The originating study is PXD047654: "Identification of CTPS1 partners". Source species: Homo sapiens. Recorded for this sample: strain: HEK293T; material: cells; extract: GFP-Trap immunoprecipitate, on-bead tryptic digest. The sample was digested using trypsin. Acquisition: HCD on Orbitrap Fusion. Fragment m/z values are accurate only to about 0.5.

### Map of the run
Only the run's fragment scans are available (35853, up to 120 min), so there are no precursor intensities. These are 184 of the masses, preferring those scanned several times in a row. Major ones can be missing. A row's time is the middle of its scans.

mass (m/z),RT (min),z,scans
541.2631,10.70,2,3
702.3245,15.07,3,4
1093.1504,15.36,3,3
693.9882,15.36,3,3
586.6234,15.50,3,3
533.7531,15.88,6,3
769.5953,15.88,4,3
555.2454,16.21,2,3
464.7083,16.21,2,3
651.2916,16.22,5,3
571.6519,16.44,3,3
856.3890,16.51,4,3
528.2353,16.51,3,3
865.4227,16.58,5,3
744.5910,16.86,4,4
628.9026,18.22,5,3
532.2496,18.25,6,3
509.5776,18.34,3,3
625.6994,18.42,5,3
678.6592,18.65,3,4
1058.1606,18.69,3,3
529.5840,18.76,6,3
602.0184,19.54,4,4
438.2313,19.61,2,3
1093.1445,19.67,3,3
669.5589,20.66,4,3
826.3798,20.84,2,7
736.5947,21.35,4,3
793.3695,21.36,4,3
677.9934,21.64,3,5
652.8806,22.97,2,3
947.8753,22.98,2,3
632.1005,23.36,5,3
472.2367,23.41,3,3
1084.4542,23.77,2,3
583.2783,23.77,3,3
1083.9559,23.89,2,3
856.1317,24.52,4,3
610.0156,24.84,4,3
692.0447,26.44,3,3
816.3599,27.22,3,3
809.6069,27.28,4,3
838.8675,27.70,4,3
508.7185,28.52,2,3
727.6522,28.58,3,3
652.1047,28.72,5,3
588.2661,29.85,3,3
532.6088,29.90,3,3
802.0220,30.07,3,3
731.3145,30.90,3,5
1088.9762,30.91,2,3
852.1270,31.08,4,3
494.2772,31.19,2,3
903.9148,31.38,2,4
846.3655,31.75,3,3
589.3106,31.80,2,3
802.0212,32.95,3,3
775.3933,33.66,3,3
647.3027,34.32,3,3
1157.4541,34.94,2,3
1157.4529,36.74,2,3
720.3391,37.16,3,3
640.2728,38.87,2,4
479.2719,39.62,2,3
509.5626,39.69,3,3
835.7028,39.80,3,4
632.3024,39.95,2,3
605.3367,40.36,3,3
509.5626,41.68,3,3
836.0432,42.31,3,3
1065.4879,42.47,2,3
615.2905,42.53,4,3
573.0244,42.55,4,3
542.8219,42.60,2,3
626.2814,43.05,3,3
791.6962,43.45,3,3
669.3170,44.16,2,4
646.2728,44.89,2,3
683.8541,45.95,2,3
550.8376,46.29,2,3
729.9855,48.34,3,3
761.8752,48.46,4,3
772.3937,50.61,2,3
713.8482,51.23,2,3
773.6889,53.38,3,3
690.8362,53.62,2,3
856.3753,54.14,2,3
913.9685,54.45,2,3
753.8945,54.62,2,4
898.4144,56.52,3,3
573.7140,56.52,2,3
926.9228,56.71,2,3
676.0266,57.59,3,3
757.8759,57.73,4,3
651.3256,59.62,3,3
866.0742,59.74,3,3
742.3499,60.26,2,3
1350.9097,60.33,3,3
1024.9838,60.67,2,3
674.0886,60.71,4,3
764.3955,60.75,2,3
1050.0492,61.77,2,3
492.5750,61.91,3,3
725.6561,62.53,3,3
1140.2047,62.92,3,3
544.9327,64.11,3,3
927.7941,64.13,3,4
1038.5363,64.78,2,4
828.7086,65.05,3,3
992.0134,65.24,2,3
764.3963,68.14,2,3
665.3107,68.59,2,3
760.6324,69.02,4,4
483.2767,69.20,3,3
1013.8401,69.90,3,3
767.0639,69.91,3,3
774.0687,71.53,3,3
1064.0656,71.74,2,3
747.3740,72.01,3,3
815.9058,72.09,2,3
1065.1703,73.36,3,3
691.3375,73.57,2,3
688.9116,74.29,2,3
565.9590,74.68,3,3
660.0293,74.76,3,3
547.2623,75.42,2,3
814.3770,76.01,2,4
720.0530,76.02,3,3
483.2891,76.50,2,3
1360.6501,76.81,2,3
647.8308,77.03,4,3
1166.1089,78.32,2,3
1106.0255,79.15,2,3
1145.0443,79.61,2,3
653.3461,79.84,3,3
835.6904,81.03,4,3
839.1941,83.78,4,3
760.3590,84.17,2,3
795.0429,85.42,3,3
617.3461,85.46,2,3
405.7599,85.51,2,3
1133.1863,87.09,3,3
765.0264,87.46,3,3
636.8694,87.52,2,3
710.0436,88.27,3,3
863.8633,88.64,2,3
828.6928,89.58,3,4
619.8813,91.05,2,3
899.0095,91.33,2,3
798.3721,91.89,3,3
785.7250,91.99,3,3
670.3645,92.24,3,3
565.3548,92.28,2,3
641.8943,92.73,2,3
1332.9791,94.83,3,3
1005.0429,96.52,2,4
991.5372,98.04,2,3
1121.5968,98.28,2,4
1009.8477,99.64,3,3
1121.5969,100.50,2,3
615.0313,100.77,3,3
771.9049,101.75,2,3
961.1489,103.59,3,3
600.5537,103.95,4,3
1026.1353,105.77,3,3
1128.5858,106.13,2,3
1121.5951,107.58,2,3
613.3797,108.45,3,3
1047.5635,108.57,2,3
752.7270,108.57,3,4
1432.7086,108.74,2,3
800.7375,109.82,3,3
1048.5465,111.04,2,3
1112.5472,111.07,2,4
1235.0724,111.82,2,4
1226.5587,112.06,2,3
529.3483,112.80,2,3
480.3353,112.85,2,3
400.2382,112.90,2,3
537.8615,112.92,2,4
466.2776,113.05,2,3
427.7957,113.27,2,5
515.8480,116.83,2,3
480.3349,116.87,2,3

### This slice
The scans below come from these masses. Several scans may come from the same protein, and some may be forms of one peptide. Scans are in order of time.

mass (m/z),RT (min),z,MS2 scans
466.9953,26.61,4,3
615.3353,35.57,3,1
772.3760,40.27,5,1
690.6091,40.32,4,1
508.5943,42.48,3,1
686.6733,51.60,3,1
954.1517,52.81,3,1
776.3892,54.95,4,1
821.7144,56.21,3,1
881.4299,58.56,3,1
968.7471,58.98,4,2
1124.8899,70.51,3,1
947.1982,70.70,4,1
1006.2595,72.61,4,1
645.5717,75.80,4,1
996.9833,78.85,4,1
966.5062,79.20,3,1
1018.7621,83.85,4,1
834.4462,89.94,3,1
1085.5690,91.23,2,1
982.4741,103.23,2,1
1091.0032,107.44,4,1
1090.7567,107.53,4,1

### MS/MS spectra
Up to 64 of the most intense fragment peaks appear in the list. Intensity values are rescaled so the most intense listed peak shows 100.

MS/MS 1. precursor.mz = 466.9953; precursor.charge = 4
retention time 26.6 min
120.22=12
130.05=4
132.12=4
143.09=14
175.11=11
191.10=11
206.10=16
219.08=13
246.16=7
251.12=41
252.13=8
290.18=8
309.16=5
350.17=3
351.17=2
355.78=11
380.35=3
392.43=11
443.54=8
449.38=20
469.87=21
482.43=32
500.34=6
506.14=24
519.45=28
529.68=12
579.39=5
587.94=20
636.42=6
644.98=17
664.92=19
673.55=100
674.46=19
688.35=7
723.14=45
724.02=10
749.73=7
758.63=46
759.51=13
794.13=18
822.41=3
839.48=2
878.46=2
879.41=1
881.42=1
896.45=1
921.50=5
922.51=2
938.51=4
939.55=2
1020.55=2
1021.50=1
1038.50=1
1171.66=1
Peaks accounted for:
246.16 → y2 +VK
519.45 → y4 +SW
723.14 → y13²⁺
482.43 → y13³⁺
758.63 → y14²⁺ +A
506.14 → y14³⁺
350.17 → b3 +HDP
443.54 → b8²⁺
673.55 → b13²⁺
130.05 → y1-NH3
938.51 → b9-H2O
469.87 → b9-H2O²⁺
664.92 → b13-H2O²⁺
939.55 → b9-H2O M+1
ID: HDPAPRNPAPHGVSWVK
Assignment confidence: 75%
Other contenders: none of these [25%]
Protein: Ras and Rab interactor-like protein (RINL, Q6ZS11), if the peptide is right

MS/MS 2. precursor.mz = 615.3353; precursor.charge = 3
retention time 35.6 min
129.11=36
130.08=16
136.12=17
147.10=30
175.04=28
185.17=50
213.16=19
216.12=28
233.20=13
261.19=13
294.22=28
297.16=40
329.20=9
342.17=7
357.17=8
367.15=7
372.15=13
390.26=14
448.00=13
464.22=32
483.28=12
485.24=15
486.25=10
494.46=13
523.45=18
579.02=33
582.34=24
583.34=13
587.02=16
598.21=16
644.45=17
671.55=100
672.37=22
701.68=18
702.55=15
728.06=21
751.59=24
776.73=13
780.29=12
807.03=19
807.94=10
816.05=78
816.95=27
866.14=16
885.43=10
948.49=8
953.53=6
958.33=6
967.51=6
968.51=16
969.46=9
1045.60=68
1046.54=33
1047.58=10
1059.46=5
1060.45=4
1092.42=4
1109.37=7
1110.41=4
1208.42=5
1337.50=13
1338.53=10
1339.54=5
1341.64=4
Peaks accounted for:
147.10 → y1 +K
367.15 → y3 +YG
464.22 → y4 +P
948.49 → y9
1045.60 → y10 +P
523.45 → y10²⁺
1341.64 → y13 +PAQ
671.55 → y13²⁺
728.06 → y14²⁺ +I
175.04 → b2 +SS
390.26 → b4 +SQ
129.11 → y1-H2O
372.15 → b4-H2O
485.24 → b5-H2O
582.34 → b6-H2O
483.28 → b10-H2O²⁺
136.12 → Y immonium
1046.54 → y10 M+1
ID: SSSQIPAQPSVAKVPYGK
Assignment confidence: 99%
Protein: Protein PRRC2C (PRRC2C, Q9Y520)

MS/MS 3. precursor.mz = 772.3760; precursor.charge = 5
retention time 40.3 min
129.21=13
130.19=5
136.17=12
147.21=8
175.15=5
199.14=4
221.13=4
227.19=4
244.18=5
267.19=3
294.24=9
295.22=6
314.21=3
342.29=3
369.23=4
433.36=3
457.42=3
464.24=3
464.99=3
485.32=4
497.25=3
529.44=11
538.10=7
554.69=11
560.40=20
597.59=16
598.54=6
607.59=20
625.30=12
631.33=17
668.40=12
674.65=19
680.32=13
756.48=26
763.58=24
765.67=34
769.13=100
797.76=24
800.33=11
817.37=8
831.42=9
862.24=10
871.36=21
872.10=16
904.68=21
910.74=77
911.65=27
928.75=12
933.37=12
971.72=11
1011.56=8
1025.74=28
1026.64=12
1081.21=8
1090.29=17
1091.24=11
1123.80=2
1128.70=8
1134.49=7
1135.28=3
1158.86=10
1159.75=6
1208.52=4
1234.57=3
Peaks accounted for:
147.21 → y1 +K
294.24 → y2 +F
457.42 → y3 +Y
1234.57 → y11
910.74 → y17²⁺
1208.52 → y22²⁺
244.18 → b2 +QD
817.37 → b7
904.68 → b16²⁺
680.32 → b18³⁺ +TE
129.21 → y1-H2O
497.25 → y4-NH3
227.19 → b2-NH3
314.21 → b3-NH3
800.33 → b7-NH3 or y22-H2O³⁺
769.13 → parent-H2O⁵⁺
136.17 → Y immonium
ID: QDSNRSEKEATPVVHETEPESGSQ(deam)PRPAVLSGYFK
Assignment confidence: 65%
Other contenders: none of these [35%]
Protein: Protein PRRC2C (PRRC2C, Q9Y520), if the peptide is right

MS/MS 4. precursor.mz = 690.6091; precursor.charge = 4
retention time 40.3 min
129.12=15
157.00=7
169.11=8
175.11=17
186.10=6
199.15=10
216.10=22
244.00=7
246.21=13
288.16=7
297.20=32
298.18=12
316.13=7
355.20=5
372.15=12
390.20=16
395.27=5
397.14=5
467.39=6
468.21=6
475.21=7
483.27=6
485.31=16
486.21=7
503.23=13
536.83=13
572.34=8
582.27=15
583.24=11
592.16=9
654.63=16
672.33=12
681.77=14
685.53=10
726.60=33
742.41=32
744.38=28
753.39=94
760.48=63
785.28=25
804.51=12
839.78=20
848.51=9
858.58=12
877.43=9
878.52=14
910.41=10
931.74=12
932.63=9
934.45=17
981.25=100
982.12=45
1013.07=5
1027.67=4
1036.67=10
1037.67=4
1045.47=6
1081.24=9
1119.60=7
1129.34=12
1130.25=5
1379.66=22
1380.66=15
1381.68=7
Relative to scan 2, the neutral mass is about 915.42 Da heavier. Shared peaks include that scan's b4. Moved by the same mass, divided by the ion's charge: that scan's y4 to 1379.66 (y12 here), y10²⁺ to 981.25 (y18²⁺ here), y13²⁺ to 1129.34 (y21²⁺ here).
Peaks accounted for:
877.43 → y7
934.45 → y8 +G
1119.60 → y10 +GK
1379.66 → y12 +PY
839.78 → y15²⁺ +AKV
981.25 → y18²⁺ +PSV
654.63 → y18³⁺
1129.34 → y21²⁺ +PAQ
753.39 → y21³⁺
390.20 → b4
503.23 → b5 +I
244.00 → b3-H2O
372.15 → b4-H2O
485.31 → b5-H2O
582.27 → b6-H2O
878.52 → b9-H2O
475.21 → a5
572.34 → a6
175.11 → y1 or b2
ID: SSSQIPAQPSVAKVPYGKGPSFNQER
Assignment confidence: 90%
Protein: Protein PRRC2C (PRRC2C, Q9Y520)

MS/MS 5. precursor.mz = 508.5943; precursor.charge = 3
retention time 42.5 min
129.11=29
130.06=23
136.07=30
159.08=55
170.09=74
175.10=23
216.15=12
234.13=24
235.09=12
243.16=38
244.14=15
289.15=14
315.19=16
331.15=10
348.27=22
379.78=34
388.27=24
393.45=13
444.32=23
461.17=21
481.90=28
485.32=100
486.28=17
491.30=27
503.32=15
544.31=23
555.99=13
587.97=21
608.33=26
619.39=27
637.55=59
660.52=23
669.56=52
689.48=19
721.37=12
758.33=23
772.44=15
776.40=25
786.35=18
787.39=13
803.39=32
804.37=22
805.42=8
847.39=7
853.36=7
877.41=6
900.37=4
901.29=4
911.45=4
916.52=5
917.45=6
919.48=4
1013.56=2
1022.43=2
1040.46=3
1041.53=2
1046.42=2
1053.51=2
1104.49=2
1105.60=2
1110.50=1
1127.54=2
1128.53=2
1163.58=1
Peaks accounted for:
234.13 → y2 +SK
348.27 → y3 +N
461.17 → y4 +L
608.33 → y5 +M(ox)
721.37 → y6 +I
587.97 → y10²⁺
669.56 → y11²⁺ +Y
289.15 → b4²⁺
803.39 → b6 +PE
916.52 → b7 +I
689.48 → b11²⁺
129.11 → y1-H2O
216.15 → y2-H2O
331.15 → y3-NH3
444.32 → y4-NH3
660.52 → y11-H2O²⁺
393.45 → b6-H2O²⁺
136.07 → Y immonium
159.08 → W immonium
ID: WYRAPEIM(ox)LNSK
Assignment confidence: 99%
Protein: Mitogen-activated protein kinase 1 (MAPK1, P28482) (or a close relative)

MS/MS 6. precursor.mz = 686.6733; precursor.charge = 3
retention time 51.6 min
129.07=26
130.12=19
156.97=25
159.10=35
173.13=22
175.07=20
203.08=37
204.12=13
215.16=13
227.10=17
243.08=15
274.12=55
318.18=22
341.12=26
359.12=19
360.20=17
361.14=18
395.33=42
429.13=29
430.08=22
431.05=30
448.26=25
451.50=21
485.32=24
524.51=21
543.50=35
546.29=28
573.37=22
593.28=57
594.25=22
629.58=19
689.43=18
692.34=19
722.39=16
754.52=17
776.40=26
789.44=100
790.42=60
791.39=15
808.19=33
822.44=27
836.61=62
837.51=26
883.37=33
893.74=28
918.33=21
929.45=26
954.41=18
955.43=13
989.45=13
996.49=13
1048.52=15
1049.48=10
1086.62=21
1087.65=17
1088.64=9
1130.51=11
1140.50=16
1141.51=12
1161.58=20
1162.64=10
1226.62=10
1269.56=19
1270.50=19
Peaks accounted for:
204.12 → y2 +GK
318.18 → y3 +N
593.28 → y5 +FQ
692.34 → y6 +V
789.44 → y7 +P
395.33 → y7²⁺
918.33 → y8 +E
808.19 → y13²⁺
836.61 → y14²⁺ +G
203.08 → b2 +SD
274.12 → b3 +A
954.41 → b9
1140.50 → b10 +W
1269.56 → b11 +E
129.07 → y1-H2O
175.07 → a2
159.10 → W immonium
594.25 → y5 M+1
790.42 → y7 M+1
955.43 → b9 M+1
1141.51 → b10 M+1
1270.50 → b11 M+1
ID: SDAIGPREQWEPVFQNGK
Assignment confidence: 99%
Protein: Protein FRG1 (FRG1, Q14331)

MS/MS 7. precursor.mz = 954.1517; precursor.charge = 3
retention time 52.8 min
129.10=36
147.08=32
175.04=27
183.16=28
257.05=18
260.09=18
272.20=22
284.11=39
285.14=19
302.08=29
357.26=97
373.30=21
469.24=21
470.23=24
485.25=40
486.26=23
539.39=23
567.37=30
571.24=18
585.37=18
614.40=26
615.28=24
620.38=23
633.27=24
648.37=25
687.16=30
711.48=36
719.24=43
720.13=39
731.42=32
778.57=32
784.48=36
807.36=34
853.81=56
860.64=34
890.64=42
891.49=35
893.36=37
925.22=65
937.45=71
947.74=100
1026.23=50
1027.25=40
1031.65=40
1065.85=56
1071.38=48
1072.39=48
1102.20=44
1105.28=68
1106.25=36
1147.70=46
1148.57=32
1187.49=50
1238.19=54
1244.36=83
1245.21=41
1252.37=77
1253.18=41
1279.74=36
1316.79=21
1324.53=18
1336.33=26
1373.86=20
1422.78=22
Peaks accounted for:
147.08 → y1 +K
260.09 → y2 +L
357.26 → y3 +P
567.37 → y5 +PL
1026.23 → y18²⁺
1105.28 → y20²⁺ +SA
1244.36 → y22²⁺ +DY
1279.74 → y23²⁺ +A
1336.33 → y24²⁺ +L
925.22 → y25³⁺ +T
302.08 → b3 +STL
373.30 → b4 +A
937.45 → b9
1422.78 → b13
1252.37 → b23²⁺
633.27 → b6-H2O
470.23 → y4 or b5-H2O
853.81 → y8 or y23³⁺
ID: STLADYSAQKDLEPESDRSAQPLPLK as its M+1 isotope
Assignment confidence: 99%
Protein: Apoptotic chromatin condensation inducer in the nucleus (ACIN1, Q9UKV3)

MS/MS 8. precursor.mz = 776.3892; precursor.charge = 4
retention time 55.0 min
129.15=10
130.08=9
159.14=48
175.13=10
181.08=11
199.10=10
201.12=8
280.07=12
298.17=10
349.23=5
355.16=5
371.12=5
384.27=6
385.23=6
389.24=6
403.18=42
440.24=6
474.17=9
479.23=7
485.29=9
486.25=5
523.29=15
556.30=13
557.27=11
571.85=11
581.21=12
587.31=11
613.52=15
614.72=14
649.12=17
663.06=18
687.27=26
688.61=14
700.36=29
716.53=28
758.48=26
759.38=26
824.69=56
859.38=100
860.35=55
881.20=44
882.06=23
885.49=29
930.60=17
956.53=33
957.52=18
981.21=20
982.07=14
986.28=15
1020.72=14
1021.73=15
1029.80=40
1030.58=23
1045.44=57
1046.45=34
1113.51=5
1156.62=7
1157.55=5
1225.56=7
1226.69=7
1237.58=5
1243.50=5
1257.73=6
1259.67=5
Peaks accounted for:
175.13 → y2 +GV
474.17 → y5 +KGN
700.36 → y7 +PE
885.49 → y9 +GK
956.53 → y10 +A
479.23 → y10²⁺
1156.62 → y12 +TV
1257.73 → y13 +T
716.53 → y15²⁺ +SS
824.69 → y17²⁺ +SE
881.20 → y18²⁺ +L
930.60 → y19²⁺ +V
981.21 → y20²⁺ +T
1029.80 → y21²⁺ +P
384.27 → b4
556.30 → b6 +GD
859.38 → b9 +TSD
1045.44 → b10 +W
523.29 → b10²⁺
571.85 → b11²⁺ +P
1243.50 → b12 +T
1020.72 → y21-H2O²⁺
1113.51 → y22-H2O²⁺
1225.56 → b12-H2O
129.15 → a1
159.14 → W immonium
860.35 → b9 M+1
957.52 → y10 M+1
1046.45 → b10 M+1
1157.55 → y12 M+1
ID: RVGAGDTSDWPTVLSESSTTVAGKPEKGNGV
Assignment confidence: 99%
Protein: Spindlin interactor and repressor of chromatin-binding protein (SPINDOC, Q9BUA3)

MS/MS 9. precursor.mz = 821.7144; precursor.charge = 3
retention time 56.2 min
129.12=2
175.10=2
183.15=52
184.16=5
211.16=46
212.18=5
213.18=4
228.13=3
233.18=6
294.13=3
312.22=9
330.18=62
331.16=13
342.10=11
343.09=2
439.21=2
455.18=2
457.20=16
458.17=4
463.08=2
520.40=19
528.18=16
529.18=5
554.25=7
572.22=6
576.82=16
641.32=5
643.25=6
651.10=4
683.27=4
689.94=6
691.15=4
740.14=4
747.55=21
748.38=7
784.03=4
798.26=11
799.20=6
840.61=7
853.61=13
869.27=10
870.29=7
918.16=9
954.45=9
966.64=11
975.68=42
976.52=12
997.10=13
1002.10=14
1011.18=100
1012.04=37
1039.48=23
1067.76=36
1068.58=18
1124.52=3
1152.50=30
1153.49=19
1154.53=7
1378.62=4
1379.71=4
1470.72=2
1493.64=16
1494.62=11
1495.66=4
Peaks accounted for:
233.18 → y2 +IT
330.18 → y3 +P
294.13 → b2 +HR
183.15 → b3²⁺ +A
1039.48 → b11
520.40 → b11²⁺
1152.50 → b12 +L
576.82 → b12²⁺
1378.62 → b14 +PE
689.94 → b14²⁺
1493.64 → b15 +D
747.55 → b15²⁺
853.61 → b17²⁺ +PD
918.16 → b18²⁺ +E
975.68 → b19²⁺ +D
1011.18 → b20²⁺ +A
1067.76 → b21²⁺ +I
312.22 → y3-H2O
966.64 → b19-H2O²⁺
1002.10 → b20-H2O²⁺
1153.49 → b12 M+1
1379.71 → b14 M+1
1494.62 → b15 M+1
ID: HRATGEGGASDLPEDPDEDAIPIT
Assignment confidence: 99%
Protein: E3 ubiquitin-protein ligase RNF113A (RNF113A, O15541)

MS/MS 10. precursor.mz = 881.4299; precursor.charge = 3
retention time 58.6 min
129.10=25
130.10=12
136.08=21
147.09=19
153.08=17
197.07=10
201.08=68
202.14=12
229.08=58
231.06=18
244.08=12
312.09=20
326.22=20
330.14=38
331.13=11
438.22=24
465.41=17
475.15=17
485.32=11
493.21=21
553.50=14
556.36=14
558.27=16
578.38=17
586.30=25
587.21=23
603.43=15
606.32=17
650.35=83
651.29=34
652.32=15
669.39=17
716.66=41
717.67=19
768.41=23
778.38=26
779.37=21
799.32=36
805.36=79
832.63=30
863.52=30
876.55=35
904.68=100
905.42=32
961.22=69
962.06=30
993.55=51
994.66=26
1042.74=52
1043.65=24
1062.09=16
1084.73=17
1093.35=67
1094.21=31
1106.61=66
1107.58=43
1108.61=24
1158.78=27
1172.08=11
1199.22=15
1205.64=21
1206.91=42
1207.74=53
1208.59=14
Peaks accounted for:
147.09 → y1 +K
438.22 → y3 +YQ
650.35 → y5 +PD
778.38 → y6 +K
993.55 → y8 +NT
1106.61 → y9 +L
1205.64 → y10 +V
832.63 → y14²⁺
904.68 → y16²⁺ +GS
961.22 → y17²⁺ +L
1042.74 → y18²⁺ +Y
1093.35 → y19²⁺ +T
1158.78 → y20²⁺ +M
1206.91 → y21²⁺ +P
805.36 → y21³⁺
229.08 → b2 +VE
326.22 → b3 +P
558.27 → b5 +MT
768.41 → b14²⁺
129.10 → y1-H2O
201.08 → a2
603.43 → y10²⁺ or y16³⁺
136.08 → Y immonium
651.29 → y5 M+1
994.66 → y8 M+1
1107.58 → y9 M+1
ID: VEPMTYLGSSQNEVLNTKPDYQK as its M+1 isotope
Assignment confidence: 35%
Other contenders: VEPMTYLGSSQ(deam)NEVLNTKPDYQK [25%]; VEPMTYLGSSQN(deam)EVLNTKPDYQK [25%]; none of these [15%]
Protein: Kinetochore-associated protein DSN1 homolog (DSN1, Q9H410)

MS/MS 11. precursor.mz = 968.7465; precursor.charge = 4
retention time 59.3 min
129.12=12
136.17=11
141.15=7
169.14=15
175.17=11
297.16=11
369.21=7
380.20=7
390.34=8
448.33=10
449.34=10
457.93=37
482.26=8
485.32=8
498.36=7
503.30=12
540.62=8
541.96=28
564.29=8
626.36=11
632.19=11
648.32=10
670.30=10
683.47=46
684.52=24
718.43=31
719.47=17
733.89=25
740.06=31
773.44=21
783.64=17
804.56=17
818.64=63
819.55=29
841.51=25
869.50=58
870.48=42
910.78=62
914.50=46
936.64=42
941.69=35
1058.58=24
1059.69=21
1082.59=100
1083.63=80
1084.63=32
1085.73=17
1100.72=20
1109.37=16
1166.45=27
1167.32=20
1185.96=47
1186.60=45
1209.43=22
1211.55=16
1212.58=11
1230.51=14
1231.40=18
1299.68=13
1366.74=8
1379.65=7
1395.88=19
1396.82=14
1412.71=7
Peaks accounted for:
175.17 → y1 +R
390.34 → y3 +QS
503.30 → y4 +L
718.43 → y6 +SQ
914.50 → y8 +PV
457.93 → y8²⁺
1082.59 → y10 +PA
541.96 → y10²⁺
1211.55 → y11 +E
1412.71 → y13 +NS
498.36 → b4
626.36 → b5 +Q
773.44 → b6 +M(ox)
648.32 → b11²⁺
1366.74 → b12 +A
818.64 → b15²⁺ +PTA
910.78 → b17²⁺ +PS
1058.58 → b20²⁺ +PAQ
1109.37 → b21²⁺ +T
740.06 → b21³⁺
1230.51 → b23²⁺ +LE
485.32 → y4-H2O
1379.65 → y27-H2O²⁺
129.12 → a1
719.47 → y6 M+1
1083.63 → y10 M+1
1212.58 → y11 M+1
ID: RVEIQM(ox)PKPAEAPTAPSPAQTLENSEPAPVSQLQSR as its M+1 isotope
Assignment confidence: 85%
Other contenders: none of these [15%]
Protein: Septin-9 (SEPTIN9, Q9UHD8)

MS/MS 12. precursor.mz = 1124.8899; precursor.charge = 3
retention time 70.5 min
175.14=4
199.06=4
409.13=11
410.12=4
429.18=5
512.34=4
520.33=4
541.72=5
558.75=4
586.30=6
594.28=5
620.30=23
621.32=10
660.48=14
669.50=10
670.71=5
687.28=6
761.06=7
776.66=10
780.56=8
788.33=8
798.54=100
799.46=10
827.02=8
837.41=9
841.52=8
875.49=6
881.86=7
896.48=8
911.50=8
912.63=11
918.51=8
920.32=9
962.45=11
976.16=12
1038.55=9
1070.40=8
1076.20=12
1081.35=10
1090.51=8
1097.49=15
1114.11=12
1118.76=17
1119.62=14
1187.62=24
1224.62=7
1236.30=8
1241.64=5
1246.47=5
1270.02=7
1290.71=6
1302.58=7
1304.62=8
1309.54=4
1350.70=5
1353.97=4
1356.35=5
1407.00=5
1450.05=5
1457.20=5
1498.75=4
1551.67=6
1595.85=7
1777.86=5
Peaks accounted for:
175.14 → y1 +R
620.30 → y6
1090.51 → y10
1187.62 → y11 +P
594.28 → y11²⁺
1302.58 → y12 +D
1498.75 → y14 +PV
1595.85 → y15 +P
798.54 → y15²⁺
911.50 → y17²⁺ +PE
962.45 → y18²⁺ +T
1407.00 → y25²⁺
1450.05 → y26²⁺ +S
1236.30 → b10
669.50 → b11²⁺ +T
1551.67 → b13 +LT
776.66 → b13²⁺
1777.86 → b15 +PE
409.13 → y4-NH3
660.48 → b11-H2O²⁺
1309.54 → a11
621.32 → y6 M+1
ID: VNM(ox)ISREQFDTLTPEPPVDPNQEVPPGPPR
Assignment confidence: 90%
Protein: La-related protein 1 (LARP1, Q6PKG0)

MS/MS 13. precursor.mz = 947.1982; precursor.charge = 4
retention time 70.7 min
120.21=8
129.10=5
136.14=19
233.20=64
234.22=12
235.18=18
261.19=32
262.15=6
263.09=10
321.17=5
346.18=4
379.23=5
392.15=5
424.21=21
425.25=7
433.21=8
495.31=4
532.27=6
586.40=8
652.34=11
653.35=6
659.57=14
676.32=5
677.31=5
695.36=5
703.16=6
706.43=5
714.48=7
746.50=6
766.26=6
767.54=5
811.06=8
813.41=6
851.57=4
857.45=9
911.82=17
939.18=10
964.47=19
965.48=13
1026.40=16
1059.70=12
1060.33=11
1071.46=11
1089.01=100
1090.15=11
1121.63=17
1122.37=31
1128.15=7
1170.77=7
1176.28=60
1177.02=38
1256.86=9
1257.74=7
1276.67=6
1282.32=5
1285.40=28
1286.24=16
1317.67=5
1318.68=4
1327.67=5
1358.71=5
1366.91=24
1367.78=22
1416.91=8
Peaks accounted for:
321.17 → y3 +SSK
392.15 → y4 +A
652.34 → y6 +PY
964.47 → y9 +PTN
1317.67 → y12 +PKQ
659.57 → y12²⁺
811.06 → y15²⁺ +ESS
1128.15 → y20²⁺
1256.86 → y23²⁺ +GSL
1285.40 → y24²⁺ +G
857.45 → y24³⁺
1366.91 → y25²⁺ +Y
911.82 → y25³⁺
1059.70 → y29³⁺
1121.63 → y31³⁺ +VS
1176.28 → y32³⁺ +Y
261.19 → b2 +FI
424.21 → b3 +Y
129.10 → y1-H2O
233.20 → a2
495.31 → a4
136.14 → Y immonium
425.25 → b3 M+1
653.35 → y6 M+1
965.48 → y9 M+1
1318.68 → y12 M+1
ID: FIYVSTDEVYGGSLDKEFDESSPKQPTNPYASSK
Assignment confidence: 99%
Protein: dTDP-D-glucose 4,6-dehydratase (TGDS, O95455)

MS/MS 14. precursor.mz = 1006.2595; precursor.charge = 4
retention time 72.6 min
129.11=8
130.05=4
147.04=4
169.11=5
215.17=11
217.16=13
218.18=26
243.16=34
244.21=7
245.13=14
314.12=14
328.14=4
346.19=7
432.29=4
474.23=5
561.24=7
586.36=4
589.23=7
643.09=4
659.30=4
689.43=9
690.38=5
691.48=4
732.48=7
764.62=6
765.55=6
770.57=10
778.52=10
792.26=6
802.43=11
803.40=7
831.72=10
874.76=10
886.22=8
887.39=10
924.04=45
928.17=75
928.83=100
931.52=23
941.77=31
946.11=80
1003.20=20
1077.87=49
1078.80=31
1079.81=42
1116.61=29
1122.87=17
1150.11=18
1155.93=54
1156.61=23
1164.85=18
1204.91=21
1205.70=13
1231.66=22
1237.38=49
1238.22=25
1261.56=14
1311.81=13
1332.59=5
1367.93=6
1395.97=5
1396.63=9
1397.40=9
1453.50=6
Peaks accounted for:
147.04 → y1 +K
218.18 → y2 +A
432.29 → y4 +VD
561.24 → y5 +E
689.43 → y6 +K
802.43 → y7 +I
586.36 → y10²⁺ +QQL
1077.87 → y18²⁺
764.62 → y19³⁺ +H
831.72 → y21³⁺ +NS
874.76 → y22³⁺ +E
1367.93 → y23²⁺ +L
931.52 → y24³⁺ +G
1155.93 → y30³⁺
1204.91 → y31³⁺ +F
1237.38 → y32³⁺ +P
243.16 → b2 +LE
314.12 → b3 +A
659.30 → b6 +PFT
1231.66 → b11
129.11 → y1-H2O
215.17 → a2
1396.63 → y24²⁺ or y12-H2O
690.38 → y6 M+1
ID: LEAPFTQDDTLGLENSHPVWTQKENQQLIKEVDAK
Assignment confidence: 99%
Protein: Transforming acidic coiled-coil-containing protein 3 (TACC3, Q9Y6A5)

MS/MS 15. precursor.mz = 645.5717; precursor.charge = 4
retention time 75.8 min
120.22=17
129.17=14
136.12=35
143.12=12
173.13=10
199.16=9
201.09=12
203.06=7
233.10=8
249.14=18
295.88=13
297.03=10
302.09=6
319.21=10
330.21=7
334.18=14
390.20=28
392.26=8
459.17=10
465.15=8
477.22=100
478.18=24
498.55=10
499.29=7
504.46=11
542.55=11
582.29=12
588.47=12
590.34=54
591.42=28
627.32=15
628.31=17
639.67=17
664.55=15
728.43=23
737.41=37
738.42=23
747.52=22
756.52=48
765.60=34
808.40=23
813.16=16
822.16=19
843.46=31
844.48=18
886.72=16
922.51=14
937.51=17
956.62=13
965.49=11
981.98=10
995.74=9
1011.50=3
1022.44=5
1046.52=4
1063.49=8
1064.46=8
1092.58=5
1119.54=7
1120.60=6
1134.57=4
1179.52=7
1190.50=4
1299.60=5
Peaks accounted for:
319.21 → y3 +SGR
390.20 → y4 +A
477.22 → y5 +S
590.34 → y6 +I
295.88 → y6²⁺
737.41 → y7 +F
808.40 → y8 +A
937.51 → y9 +E
627.32 → y12²⁺ +TTI
1063.49 → b10
664.55 → b12²⁺ +YT
765.60 → b14²⁺ +TT
822.16 → b15²⁺ +I
886.72 → b16²⁺ +E
995.74 → b18²⁺ +AF
302.09 → y3-NH3
459.17 → y5-H2O
1134.57 → y11-NH3
756.52 → b14-H2O²⁺
203.06 → a2
1299.60 → a12
120.22 → F immonium
136.12 → Y immonium
478.18 → y5 M+1
591.42 → y6 M+1
738.42 → y7 M+1
ID: TEKEKFAGGDYTTTIEAFISASGR
Assignment confidence: 99%
Protein: Bifunctional glutamate/proline--tRNA ligase (EPRS1, P07814)

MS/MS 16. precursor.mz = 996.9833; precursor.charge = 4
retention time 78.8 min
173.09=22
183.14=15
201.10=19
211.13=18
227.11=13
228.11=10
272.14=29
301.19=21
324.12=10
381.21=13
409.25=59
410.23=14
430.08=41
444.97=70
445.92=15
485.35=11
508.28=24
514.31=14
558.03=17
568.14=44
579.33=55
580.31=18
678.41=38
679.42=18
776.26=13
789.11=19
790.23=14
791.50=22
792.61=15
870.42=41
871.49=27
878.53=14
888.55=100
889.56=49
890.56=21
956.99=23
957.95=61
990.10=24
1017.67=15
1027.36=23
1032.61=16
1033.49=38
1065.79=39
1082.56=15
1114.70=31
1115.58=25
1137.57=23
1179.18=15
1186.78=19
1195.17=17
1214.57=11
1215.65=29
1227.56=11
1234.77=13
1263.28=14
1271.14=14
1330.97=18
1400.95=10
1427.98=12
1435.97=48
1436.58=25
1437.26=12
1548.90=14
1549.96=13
Peaks accounted for:
409.25 → y3 +PHR
508.28 → y4 +V
579.33 → y5 +A
678.41 → y6 +V
791.50 → y7 +L
888.55 → y8 +P
444.97 → y8²⁺
1017.67 → y9 +E
1114.70 → y10 +P
558.03 → y10²⁺
201.10 → b2 +SL
272.14 → b3 +A
514.31 → b5 +IE
1082.56 → b10
1263.28 → b22²⁺
1435.97 → b25²⁺ +DDD
990.10 → b26³⁺ +P
1548.90 → b27²⁺ +E
183.14 → b2-H2O
173.09 → a2
410.23 → y3 M+1
580.31 → y5 M+1
679.42 → y6 M+1
889.56 → y8 M+1
1115.58 → y10 M+1
ID: SLAIELLDKVNNPDHSTYHDFDDDDPEPLVAVPHR as its M+1 isotope
Assignment confidence: 90%
Protein: Mitogen-activated protein kinase kinase kinase kinase 3 (MAP4K3, Q8IVH8)

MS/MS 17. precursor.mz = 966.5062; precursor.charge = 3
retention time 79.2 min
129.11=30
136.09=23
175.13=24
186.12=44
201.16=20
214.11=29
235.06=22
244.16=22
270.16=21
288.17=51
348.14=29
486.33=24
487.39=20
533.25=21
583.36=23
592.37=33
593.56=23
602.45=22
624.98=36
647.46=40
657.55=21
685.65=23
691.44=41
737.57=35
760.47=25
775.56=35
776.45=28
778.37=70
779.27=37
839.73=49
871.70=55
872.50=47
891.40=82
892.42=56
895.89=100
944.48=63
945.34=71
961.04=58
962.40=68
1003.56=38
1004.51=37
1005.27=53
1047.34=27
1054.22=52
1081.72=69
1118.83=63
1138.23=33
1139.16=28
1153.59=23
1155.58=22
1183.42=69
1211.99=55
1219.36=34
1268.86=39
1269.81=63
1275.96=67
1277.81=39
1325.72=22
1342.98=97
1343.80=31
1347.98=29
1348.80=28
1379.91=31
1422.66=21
Peaks accounted for:
175.13 → y1 +R
647.46 → y14²⁺
775.56 → y17²⁺ +GQA
839.73 → y18²⁺ +Q
1081.72 → y22²⁺
1138.23 → y23²⁺ +L
1211.99 → y24²⁺ +F
1342.98 → y26²⁺ +FD
214.11 → b2 +NV
186.12 → a2
895.89 → y19²⁺ or y26³⁺
ID: NVFDFLNEKLQGQAPGALEAGAAPAGRR
Assignment confidence: 90%
Protein: Zinc finger CCCH-type with G patch domain-containing protein (ZGPAT, Q8N5A5)

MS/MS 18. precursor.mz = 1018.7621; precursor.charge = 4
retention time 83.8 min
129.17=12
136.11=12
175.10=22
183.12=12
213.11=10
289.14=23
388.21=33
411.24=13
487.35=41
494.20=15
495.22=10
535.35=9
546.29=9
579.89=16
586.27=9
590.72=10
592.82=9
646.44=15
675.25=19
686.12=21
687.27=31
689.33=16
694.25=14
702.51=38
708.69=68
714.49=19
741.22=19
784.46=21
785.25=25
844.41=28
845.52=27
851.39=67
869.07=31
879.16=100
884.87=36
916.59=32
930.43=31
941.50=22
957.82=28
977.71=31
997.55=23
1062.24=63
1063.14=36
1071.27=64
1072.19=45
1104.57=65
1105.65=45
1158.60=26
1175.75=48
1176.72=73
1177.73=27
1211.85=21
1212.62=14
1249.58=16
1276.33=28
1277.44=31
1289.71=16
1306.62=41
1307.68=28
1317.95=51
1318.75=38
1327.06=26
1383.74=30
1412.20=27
Peaks accounted for:
175.10 → y1 +R
289.14 → y2 +N
388.21 → y3 +V
487.35 → y4 +V
687.27 → y6 +SL
930.43 → y8 +NE
1104.57 → y10 +SS
1175.75 → y11 +A
1306.62 → y12 +M
702.51 → b6
494.20 → b8²⁺ +HF
977.71 → b17²⁺
1071.27 → b19²⁺ +ST
1176.72 → b21²⁺ +PI
1327.06 → b24²⁺ +AET
1383.74 → b25²⁺ +I
1158.60 → y11-NH3 or b32³⁺
1105.65 → y10 M+1
1307.68 → y12 M+1
ID: RVETSEHFR(cit)IDGPVISESTPIAETIMASSNESLVVNR
Assignment confidence: 55%
Other contenders: R(cit)VETSEHFRIDGPVISESTPIAETIMASSNESLVVNR [5%]; none of these [40%]
Protein: Lamina-associated polypeptide 2, isoforms beta/gamma (TMPO, P42167), if the peptide is right

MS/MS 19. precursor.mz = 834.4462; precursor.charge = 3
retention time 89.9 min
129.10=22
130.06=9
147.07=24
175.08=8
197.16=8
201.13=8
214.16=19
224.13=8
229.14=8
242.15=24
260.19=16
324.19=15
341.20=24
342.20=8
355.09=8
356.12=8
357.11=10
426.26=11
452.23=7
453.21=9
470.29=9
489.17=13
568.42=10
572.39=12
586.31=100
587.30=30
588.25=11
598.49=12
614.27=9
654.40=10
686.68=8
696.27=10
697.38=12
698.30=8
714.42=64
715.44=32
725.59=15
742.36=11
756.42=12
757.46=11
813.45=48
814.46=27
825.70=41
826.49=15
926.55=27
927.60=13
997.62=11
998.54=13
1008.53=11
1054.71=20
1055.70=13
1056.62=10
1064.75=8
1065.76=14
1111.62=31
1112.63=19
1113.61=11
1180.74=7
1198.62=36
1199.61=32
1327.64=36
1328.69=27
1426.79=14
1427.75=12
Peaks accounted for:
147.07 → y1 +Q
260.19 → y2 +L
572.39 → y5 +KAL
756.42 → y7 +AI
998.54 → y9 +NQ
201.13 → b2 +TV
598.49 → b6
129.10 → y1-H2O
355.09 → y3-H2O
356.12 → y3-NH3
1198.62 → b12-H2O
242.15 → y2-H2O or b5²⁺
426.26 → y4-H2O or b9-H2O²⁺
1199.61 → b12-H2O M+1
ID: TVKGPDGLTAFEATDNQAIKALLQ
Assignment confidence: 90%
Protein: Myotrophin (MTPN, P58546)

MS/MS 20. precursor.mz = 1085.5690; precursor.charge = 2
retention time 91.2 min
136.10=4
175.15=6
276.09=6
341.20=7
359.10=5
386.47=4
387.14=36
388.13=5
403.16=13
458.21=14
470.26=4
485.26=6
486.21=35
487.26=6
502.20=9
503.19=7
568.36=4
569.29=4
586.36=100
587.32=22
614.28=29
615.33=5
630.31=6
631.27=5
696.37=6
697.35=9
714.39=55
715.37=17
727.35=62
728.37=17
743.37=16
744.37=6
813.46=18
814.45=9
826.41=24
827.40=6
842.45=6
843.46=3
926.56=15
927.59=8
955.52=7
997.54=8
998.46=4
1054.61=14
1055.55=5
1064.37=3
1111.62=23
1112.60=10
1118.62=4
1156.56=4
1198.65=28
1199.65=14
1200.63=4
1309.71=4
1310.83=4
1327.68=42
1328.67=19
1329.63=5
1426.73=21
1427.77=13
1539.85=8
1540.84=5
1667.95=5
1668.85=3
Peaks accounted for:
175.15 → y1 +R
387.14 → y3 +VL
502.20 → y4 +D
1156.56 → y10
1539.85 → y14
1667.95 → y15 +Q
955.52 → y17²⁺ +LE
1426.73 → b13
727.35 → y6-NH3
614.28 → b5-NH3
926.56 → b8-NH3
997.54 → b9-NH3
388.13 → y3 M+1
728.37 → y6-NH3 M+1
927.59 → b8-NH3 M+1
998.46 → b9-NH3 M+1
1427.77 → b13 M+1
1540.84 → y14 M+1
ID: (ac)-M(ox)ALEQALQAARQGELDVLR
Assignment confidence: 99%
Protein: Espin (ESPN, B1AK53)

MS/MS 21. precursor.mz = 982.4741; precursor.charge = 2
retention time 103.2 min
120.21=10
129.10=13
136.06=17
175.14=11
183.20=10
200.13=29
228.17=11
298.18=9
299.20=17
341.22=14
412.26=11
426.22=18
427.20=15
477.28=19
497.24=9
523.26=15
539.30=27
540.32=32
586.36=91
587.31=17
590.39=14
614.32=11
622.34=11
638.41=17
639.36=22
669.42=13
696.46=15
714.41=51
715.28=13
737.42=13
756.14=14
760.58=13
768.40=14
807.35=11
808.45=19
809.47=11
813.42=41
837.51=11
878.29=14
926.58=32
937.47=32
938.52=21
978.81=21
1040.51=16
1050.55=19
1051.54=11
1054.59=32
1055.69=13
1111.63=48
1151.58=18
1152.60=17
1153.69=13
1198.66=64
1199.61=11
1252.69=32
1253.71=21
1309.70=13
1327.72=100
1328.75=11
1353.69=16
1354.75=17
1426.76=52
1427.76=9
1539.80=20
Against scan 15, this peptide measures about 615.32 Da lighter. Recurring here: that scan's y5, y6, y7, y8 and y9.
Peaks accounted for:
175.14 → y1 +R
477.28 → y5
590.39 → y6 +I
737.42 → y7 +F
808.45 → y8 +A
937.47 → y9 +E
1050.55 → y10 +I
1151.58 → y11 +T
1252.69 → y12 +T
1353.69 → y13 +T
813.42 → b8
136.06 → Y immonium
809.47 → y8 M+1
938.52 → y9 M+1
1051.54 → y10 M+1
1253.71 → y12 M+1
ID: FAGGDYTTTIEAFISASGR
Assignment confidence: 90%
Protein: Bifunctional glutamate/proline--tRNA ligase (EPRS1, P07814)

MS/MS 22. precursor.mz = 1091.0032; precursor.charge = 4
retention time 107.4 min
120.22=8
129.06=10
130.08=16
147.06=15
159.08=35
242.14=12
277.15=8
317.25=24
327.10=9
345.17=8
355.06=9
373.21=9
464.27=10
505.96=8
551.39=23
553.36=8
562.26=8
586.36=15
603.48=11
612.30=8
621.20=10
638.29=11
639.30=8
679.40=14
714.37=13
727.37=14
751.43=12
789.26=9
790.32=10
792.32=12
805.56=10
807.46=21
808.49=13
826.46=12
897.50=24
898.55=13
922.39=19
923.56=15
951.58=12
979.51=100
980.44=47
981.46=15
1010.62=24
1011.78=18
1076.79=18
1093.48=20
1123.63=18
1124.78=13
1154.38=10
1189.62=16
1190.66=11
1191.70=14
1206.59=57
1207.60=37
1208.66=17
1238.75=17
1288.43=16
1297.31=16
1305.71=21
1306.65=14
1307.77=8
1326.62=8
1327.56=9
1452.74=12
Peaks accounted for:
147.06 → y1 +K
317.25 → y3 +GI
464.27 → y4 +F
551.39 → y5 +S
679.40 → y6 +Q
807.46 → y7 +Q
922.39 → y8 +D
979.51 → y9 +G
1206.59 → y11 +NL
1305.71 → y12 +V
1452.74 → y13 +F
373.21 → b4
727.37 → b7 +KPE
826.46 → b8 +V
897.50 → b9 +A
1010.62 → b10 +L
505.96 → b10²⁺
1123.63 → b11 +L
562.26 → b11²⁺
1238.75 → b12 +D
1297.31 → b24²⁺
130.08 → y1-NH3
1189.62 → y11-NH3
242.14 → b3-H2O or y2-H2O
120.22 → F immonium
159.08 → W immonium
898.55 → b9 M+1
980.44 → y9 M+1
1011.78 → b10 M+1
1124.78 → b11 M+1
1190.66 → y11-NH3 M+1
1207.60 → y11 M+1
1306.65 → y12 M+1
ID: TASIKPEVALLDTQDMENM(ox)SDDDGWEFVNLGDQQSFGIK as its M+1 isotope
Assignment confidence: 85%
Other contenders: none of these [15%]
Protein: Importin-5 (IPO5, O00410)

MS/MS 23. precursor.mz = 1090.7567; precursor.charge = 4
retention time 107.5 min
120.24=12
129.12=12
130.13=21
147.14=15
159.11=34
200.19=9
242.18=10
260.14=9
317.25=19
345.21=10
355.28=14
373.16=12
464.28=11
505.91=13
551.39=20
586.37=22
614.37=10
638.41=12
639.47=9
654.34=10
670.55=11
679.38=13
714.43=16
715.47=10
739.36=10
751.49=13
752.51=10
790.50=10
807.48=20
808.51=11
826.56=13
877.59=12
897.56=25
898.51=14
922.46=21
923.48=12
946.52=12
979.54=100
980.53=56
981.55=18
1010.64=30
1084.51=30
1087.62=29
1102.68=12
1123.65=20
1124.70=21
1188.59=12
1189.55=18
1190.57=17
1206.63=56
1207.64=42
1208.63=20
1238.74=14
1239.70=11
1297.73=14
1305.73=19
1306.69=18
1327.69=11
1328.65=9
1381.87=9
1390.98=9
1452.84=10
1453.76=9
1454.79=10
Peaks accounted for:
147.14 → y1 +K
317.25 → y3 +GI
464.28 → y4 +F
551.39 → y5 +S
679.38 → y6 +Q
807.48 → y7 +Q
922.46 → y8 +D
979.54 → y9 +G
1206.63 → y11 +NL
1305.73 → y12 +V
1452.84 → y13 +F
260.14 → b3 +TAS
373.16 → b4 +I
826.56 → b8
897.56 → b9 +A
1010.64 → b10 +L
505.91 → b10²⁺
1123.65 → b11 +L
1238.74 → b12 +D
670.55 → b13²⁺ +T
1454.79 → b26²⁺
129.12 → y1-H2O
130.13 → y1-NH3
790.50 → y7-NH3
355.28 → b4-H2O
345.21 → a4
242.18 → b3-H2O or y2-H2O
120.24 → F immonium
159.11 → W immonium
898.51 → b9 M+1
923.48 → y8 M+1
980.53 → y9 M+1
1207.64 → y11 M+1
1239.70 → b12 M+1
1306.69 → y12 M+1
1453.76 → y13 M+1
ID: TASIKPEVALLDTQDM(ox)ENMSDDDGWEFVNLGDQQSFGIK
Assignment confidence: 50%
Other contenders: TASIKPEVALLDTQDMENM(ox)SDDDGWEFVNLGDQQSFGIK [45%]
Protein: Importin-5 (IPO5, O00410)

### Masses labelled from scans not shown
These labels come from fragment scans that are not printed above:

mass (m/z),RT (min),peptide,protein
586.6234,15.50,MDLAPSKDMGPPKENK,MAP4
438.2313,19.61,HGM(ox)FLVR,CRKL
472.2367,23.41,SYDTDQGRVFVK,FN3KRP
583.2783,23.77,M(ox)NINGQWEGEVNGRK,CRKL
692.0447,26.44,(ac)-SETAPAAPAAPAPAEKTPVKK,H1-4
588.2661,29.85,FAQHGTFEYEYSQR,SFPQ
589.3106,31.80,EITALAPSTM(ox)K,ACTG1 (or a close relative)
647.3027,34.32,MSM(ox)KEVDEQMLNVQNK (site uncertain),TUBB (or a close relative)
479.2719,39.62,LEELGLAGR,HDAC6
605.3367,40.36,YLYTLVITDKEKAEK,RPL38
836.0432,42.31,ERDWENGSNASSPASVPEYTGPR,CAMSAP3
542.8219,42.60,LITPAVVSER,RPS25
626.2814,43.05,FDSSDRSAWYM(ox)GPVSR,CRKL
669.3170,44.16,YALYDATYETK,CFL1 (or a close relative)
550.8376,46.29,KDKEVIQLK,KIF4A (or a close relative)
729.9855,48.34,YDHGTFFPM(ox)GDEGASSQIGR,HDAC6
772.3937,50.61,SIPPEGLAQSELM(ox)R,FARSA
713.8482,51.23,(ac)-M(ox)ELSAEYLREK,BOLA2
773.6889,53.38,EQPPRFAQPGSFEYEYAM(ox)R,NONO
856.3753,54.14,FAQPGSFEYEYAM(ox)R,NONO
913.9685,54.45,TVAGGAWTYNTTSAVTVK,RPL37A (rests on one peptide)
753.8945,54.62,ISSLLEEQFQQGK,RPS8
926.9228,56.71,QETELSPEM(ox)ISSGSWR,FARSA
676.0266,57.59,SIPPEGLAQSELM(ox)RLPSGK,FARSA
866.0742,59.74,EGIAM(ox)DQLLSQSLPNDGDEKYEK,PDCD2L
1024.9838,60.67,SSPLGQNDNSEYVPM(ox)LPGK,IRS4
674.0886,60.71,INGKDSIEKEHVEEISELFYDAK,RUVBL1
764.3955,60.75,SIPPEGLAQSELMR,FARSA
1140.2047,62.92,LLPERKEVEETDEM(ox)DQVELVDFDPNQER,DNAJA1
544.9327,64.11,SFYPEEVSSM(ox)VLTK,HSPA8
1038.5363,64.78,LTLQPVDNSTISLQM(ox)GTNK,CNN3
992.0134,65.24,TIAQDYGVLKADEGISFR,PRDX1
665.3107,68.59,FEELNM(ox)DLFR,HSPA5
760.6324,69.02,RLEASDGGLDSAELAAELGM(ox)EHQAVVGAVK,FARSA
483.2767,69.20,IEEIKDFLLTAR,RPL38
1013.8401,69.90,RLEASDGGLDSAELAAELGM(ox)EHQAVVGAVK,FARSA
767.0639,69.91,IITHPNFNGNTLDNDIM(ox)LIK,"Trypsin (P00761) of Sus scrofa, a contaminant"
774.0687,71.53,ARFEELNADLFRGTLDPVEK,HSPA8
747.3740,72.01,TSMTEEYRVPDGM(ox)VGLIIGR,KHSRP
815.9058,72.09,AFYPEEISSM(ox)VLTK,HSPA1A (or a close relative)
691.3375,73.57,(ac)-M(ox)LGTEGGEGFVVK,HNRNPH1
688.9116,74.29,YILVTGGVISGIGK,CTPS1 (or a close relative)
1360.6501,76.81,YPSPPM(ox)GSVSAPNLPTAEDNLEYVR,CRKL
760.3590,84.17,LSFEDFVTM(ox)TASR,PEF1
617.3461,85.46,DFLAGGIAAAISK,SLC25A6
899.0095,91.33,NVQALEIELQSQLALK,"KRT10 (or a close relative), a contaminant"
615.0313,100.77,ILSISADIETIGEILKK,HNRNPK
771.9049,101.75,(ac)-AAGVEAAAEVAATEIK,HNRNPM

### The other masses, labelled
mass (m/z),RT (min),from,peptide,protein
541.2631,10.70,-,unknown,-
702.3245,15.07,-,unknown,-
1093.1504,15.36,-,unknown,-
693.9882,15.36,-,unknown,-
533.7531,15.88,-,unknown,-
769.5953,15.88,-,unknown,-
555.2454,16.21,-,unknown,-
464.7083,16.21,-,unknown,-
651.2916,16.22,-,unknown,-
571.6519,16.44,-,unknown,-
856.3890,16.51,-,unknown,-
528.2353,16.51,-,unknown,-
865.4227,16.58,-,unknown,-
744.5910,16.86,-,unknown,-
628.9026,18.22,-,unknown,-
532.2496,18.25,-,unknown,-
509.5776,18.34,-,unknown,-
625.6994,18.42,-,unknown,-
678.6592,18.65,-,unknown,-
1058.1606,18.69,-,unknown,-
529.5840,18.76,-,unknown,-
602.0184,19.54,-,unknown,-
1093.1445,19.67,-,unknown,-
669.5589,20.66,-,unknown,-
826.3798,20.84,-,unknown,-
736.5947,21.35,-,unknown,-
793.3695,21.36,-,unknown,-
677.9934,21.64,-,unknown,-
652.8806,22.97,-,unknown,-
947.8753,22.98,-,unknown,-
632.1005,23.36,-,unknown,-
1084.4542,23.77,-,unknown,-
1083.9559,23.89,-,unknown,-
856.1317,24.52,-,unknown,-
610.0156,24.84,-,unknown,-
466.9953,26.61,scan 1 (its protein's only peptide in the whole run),HDPAPRNPAPHGVSWVK (uncertain),"RINL, if the peptide is right (rests on one peptide)"
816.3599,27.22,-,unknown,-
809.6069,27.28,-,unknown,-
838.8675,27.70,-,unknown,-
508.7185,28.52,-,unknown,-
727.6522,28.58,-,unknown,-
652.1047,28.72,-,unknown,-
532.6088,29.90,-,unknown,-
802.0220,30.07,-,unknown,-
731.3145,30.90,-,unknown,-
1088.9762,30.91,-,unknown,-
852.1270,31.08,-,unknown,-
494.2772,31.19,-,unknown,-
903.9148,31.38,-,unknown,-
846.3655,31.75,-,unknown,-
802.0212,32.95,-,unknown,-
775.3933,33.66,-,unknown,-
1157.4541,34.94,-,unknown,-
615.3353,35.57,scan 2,SSSQIPAQPSVAKVPYGK,PRRC2C
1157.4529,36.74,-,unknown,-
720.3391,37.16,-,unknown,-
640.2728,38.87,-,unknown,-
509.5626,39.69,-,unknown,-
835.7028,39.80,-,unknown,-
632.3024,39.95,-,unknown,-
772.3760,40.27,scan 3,QDSNRSEKEATPVVHETEPESGSQ(deam)PRPAVLSGYFK (uncertain),"PRRC2C, if the peptide is right"
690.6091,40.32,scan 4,SSSQIPAQPSVAKVPYGKGPSFNQER,PRRC2C
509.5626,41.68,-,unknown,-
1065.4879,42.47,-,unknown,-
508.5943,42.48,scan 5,WYRAPEIM(ox)LNSK,MAPK1 (or a close relative)
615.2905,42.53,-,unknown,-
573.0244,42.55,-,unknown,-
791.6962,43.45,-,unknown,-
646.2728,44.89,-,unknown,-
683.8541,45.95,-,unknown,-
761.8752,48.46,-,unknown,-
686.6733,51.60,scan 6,SDAIGPREQWEPVFQNGK,FRG1
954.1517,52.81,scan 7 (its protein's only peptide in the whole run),STLADYSAQKDLEPESDRSAQPLPLK as its M+1 isotope,ACIN1 (rests on one peptide)
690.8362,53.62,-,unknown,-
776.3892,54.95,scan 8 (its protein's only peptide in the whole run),RVGAGDTSDWPTVLSESSTTVAGKPEKGNGV,SPINDOC (rests on one peptide)
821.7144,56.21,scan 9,HRATGEGGASDLPEDPDEDAIPIT,RNF113A
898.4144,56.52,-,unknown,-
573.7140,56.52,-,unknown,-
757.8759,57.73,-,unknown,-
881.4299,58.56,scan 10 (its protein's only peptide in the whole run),VEPMTYLGSSQNEVLNTKPDYQK as its M+1 isotope (modification uncertain),DSN1 (rests on one peptide)
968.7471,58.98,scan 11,RVEIQM(ox)PKPAEAPTAPSPAQTLENSEPAPVSQLQSR as its M+1 isotope,SEPTIN9
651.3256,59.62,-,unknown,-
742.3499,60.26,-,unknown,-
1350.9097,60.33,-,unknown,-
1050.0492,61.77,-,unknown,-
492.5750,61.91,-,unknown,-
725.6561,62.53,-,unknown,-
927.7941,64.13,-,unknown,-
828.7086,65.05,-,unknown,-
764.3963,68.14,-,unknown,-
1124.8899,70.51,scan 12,VNM(ox)ISREQFDTLTPEPPVDPNQEVPPGPPR,LARP1
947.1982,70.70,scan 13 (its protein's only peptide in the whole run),FIYVSTDEVYGGSLDKEFDESSPKQPTNPYASSK,TGDS (rests on one peptide)
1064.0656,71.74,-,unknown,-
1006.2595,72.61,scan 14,LEAPFTQDDTLGLENSHPVWTQKENQQLIKEVDAK,TACC3
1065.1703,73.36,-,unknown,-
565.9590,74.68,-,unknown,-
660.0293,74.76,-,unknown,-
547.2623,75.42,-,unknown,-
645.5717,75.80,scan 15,TEKEKFAGGDYTTTIEAFISASGR,EPRS1
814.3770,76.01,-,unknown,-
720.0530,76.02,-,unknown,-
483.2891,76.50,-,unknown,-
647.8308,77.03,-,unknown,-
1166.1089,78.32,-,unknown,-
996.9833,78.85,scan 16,SLAIELLDKVNNPDHSTYHDFDDDDPEPLVAVPHR as its M+1 isotope,MAP4K3
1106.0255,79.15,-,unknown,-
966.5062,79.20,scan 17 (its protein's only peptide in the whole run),NVFDFLNEKLQGQAPGALEAGAAPAGRR,ZGPAT (rests on one peptide)
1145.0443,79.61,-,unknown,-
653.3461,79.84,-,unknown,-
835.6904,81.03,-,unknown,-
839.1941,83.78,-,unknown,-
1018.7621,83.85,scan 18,RVETSEHFR(cit)IDGPVISESTPIAETIMASSNESLVVNR (uncertain),"TMPO, if the peptide is right"
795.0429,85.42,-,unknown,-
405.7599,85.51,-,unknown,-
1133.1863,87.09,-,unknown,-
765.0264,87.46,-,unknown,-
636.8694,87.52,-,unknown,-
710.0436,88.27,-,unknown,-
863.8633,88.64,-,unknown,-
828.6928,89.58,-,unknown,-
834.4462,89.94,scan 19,TVKGPDGLTAFEATDNQAIKALLQ,MTPN
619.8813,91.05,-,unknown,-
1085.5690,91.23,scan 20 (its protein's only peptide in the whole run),(ac)-M(ox)ALEQALQAARQGELDVLR,ESPN (rests on one peptide)
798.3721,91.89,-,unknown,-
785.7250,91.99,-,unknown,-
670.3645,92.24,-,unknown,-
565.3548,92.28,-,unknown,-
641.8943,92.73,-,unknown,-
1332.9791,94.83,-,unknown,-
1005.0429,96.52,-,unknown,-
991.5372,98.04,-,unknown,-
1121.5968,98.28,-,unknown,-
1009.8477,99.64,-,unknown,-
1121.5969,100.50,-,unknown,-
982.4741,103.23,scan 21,FAGGDYTTTIEAFISASGR,EPRS1
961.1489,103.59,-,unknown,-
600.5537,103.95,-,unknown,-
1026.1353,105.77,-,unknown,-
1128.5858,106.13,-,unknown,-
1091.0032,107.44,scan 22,TASIKPEVALLDTQDMENM(ox)SDDDGWEFVNLGDQQSFGIK as its M+1 isotope,IPO5
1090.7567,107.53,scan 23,TASIKPEVALLDTQDM(ox)ENMSDDDGWEFVNLGDQQSFGIK (site uncertain),IPO5
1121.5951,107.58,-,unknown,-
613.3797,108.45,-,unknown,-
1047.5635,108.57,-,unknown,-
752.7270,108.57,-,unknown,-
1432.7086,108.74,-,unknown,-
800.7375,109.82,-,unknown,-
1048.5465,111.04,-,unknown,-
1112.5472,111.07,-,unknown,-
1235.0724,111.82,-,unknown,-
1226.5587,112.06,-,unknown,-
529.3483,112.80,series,"likely a PEG-type polymer or detergent, in a series 44.026 Da apart in neutral mass",-
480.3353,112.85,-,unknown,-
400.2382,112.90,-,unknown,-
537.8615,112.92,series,"likely a PEG-type polymer or detergent, in a series 44.026 Da apart in neutral mass",-
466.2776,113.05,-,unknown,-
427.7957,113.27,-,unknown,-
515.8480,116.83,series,"likely a PEG-type polymer or detergent, in a series 44.026 Da apart in neutral mass",-
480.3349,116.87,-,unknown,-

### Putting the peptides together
- Scans 2 and 4: 2 peptides of Protein PRRC2C (PRRC2C, Q9Y520). These scans cover residues 375-400 of its 2896 residues. Scan 3 may belong here too.
- Scans 15 and 21: 2 peptides of Bifunctional glutamate/proline--tRNA ligase (EPRS1, P07814). These scans cover residues 1211-1234 of its 1512 residues.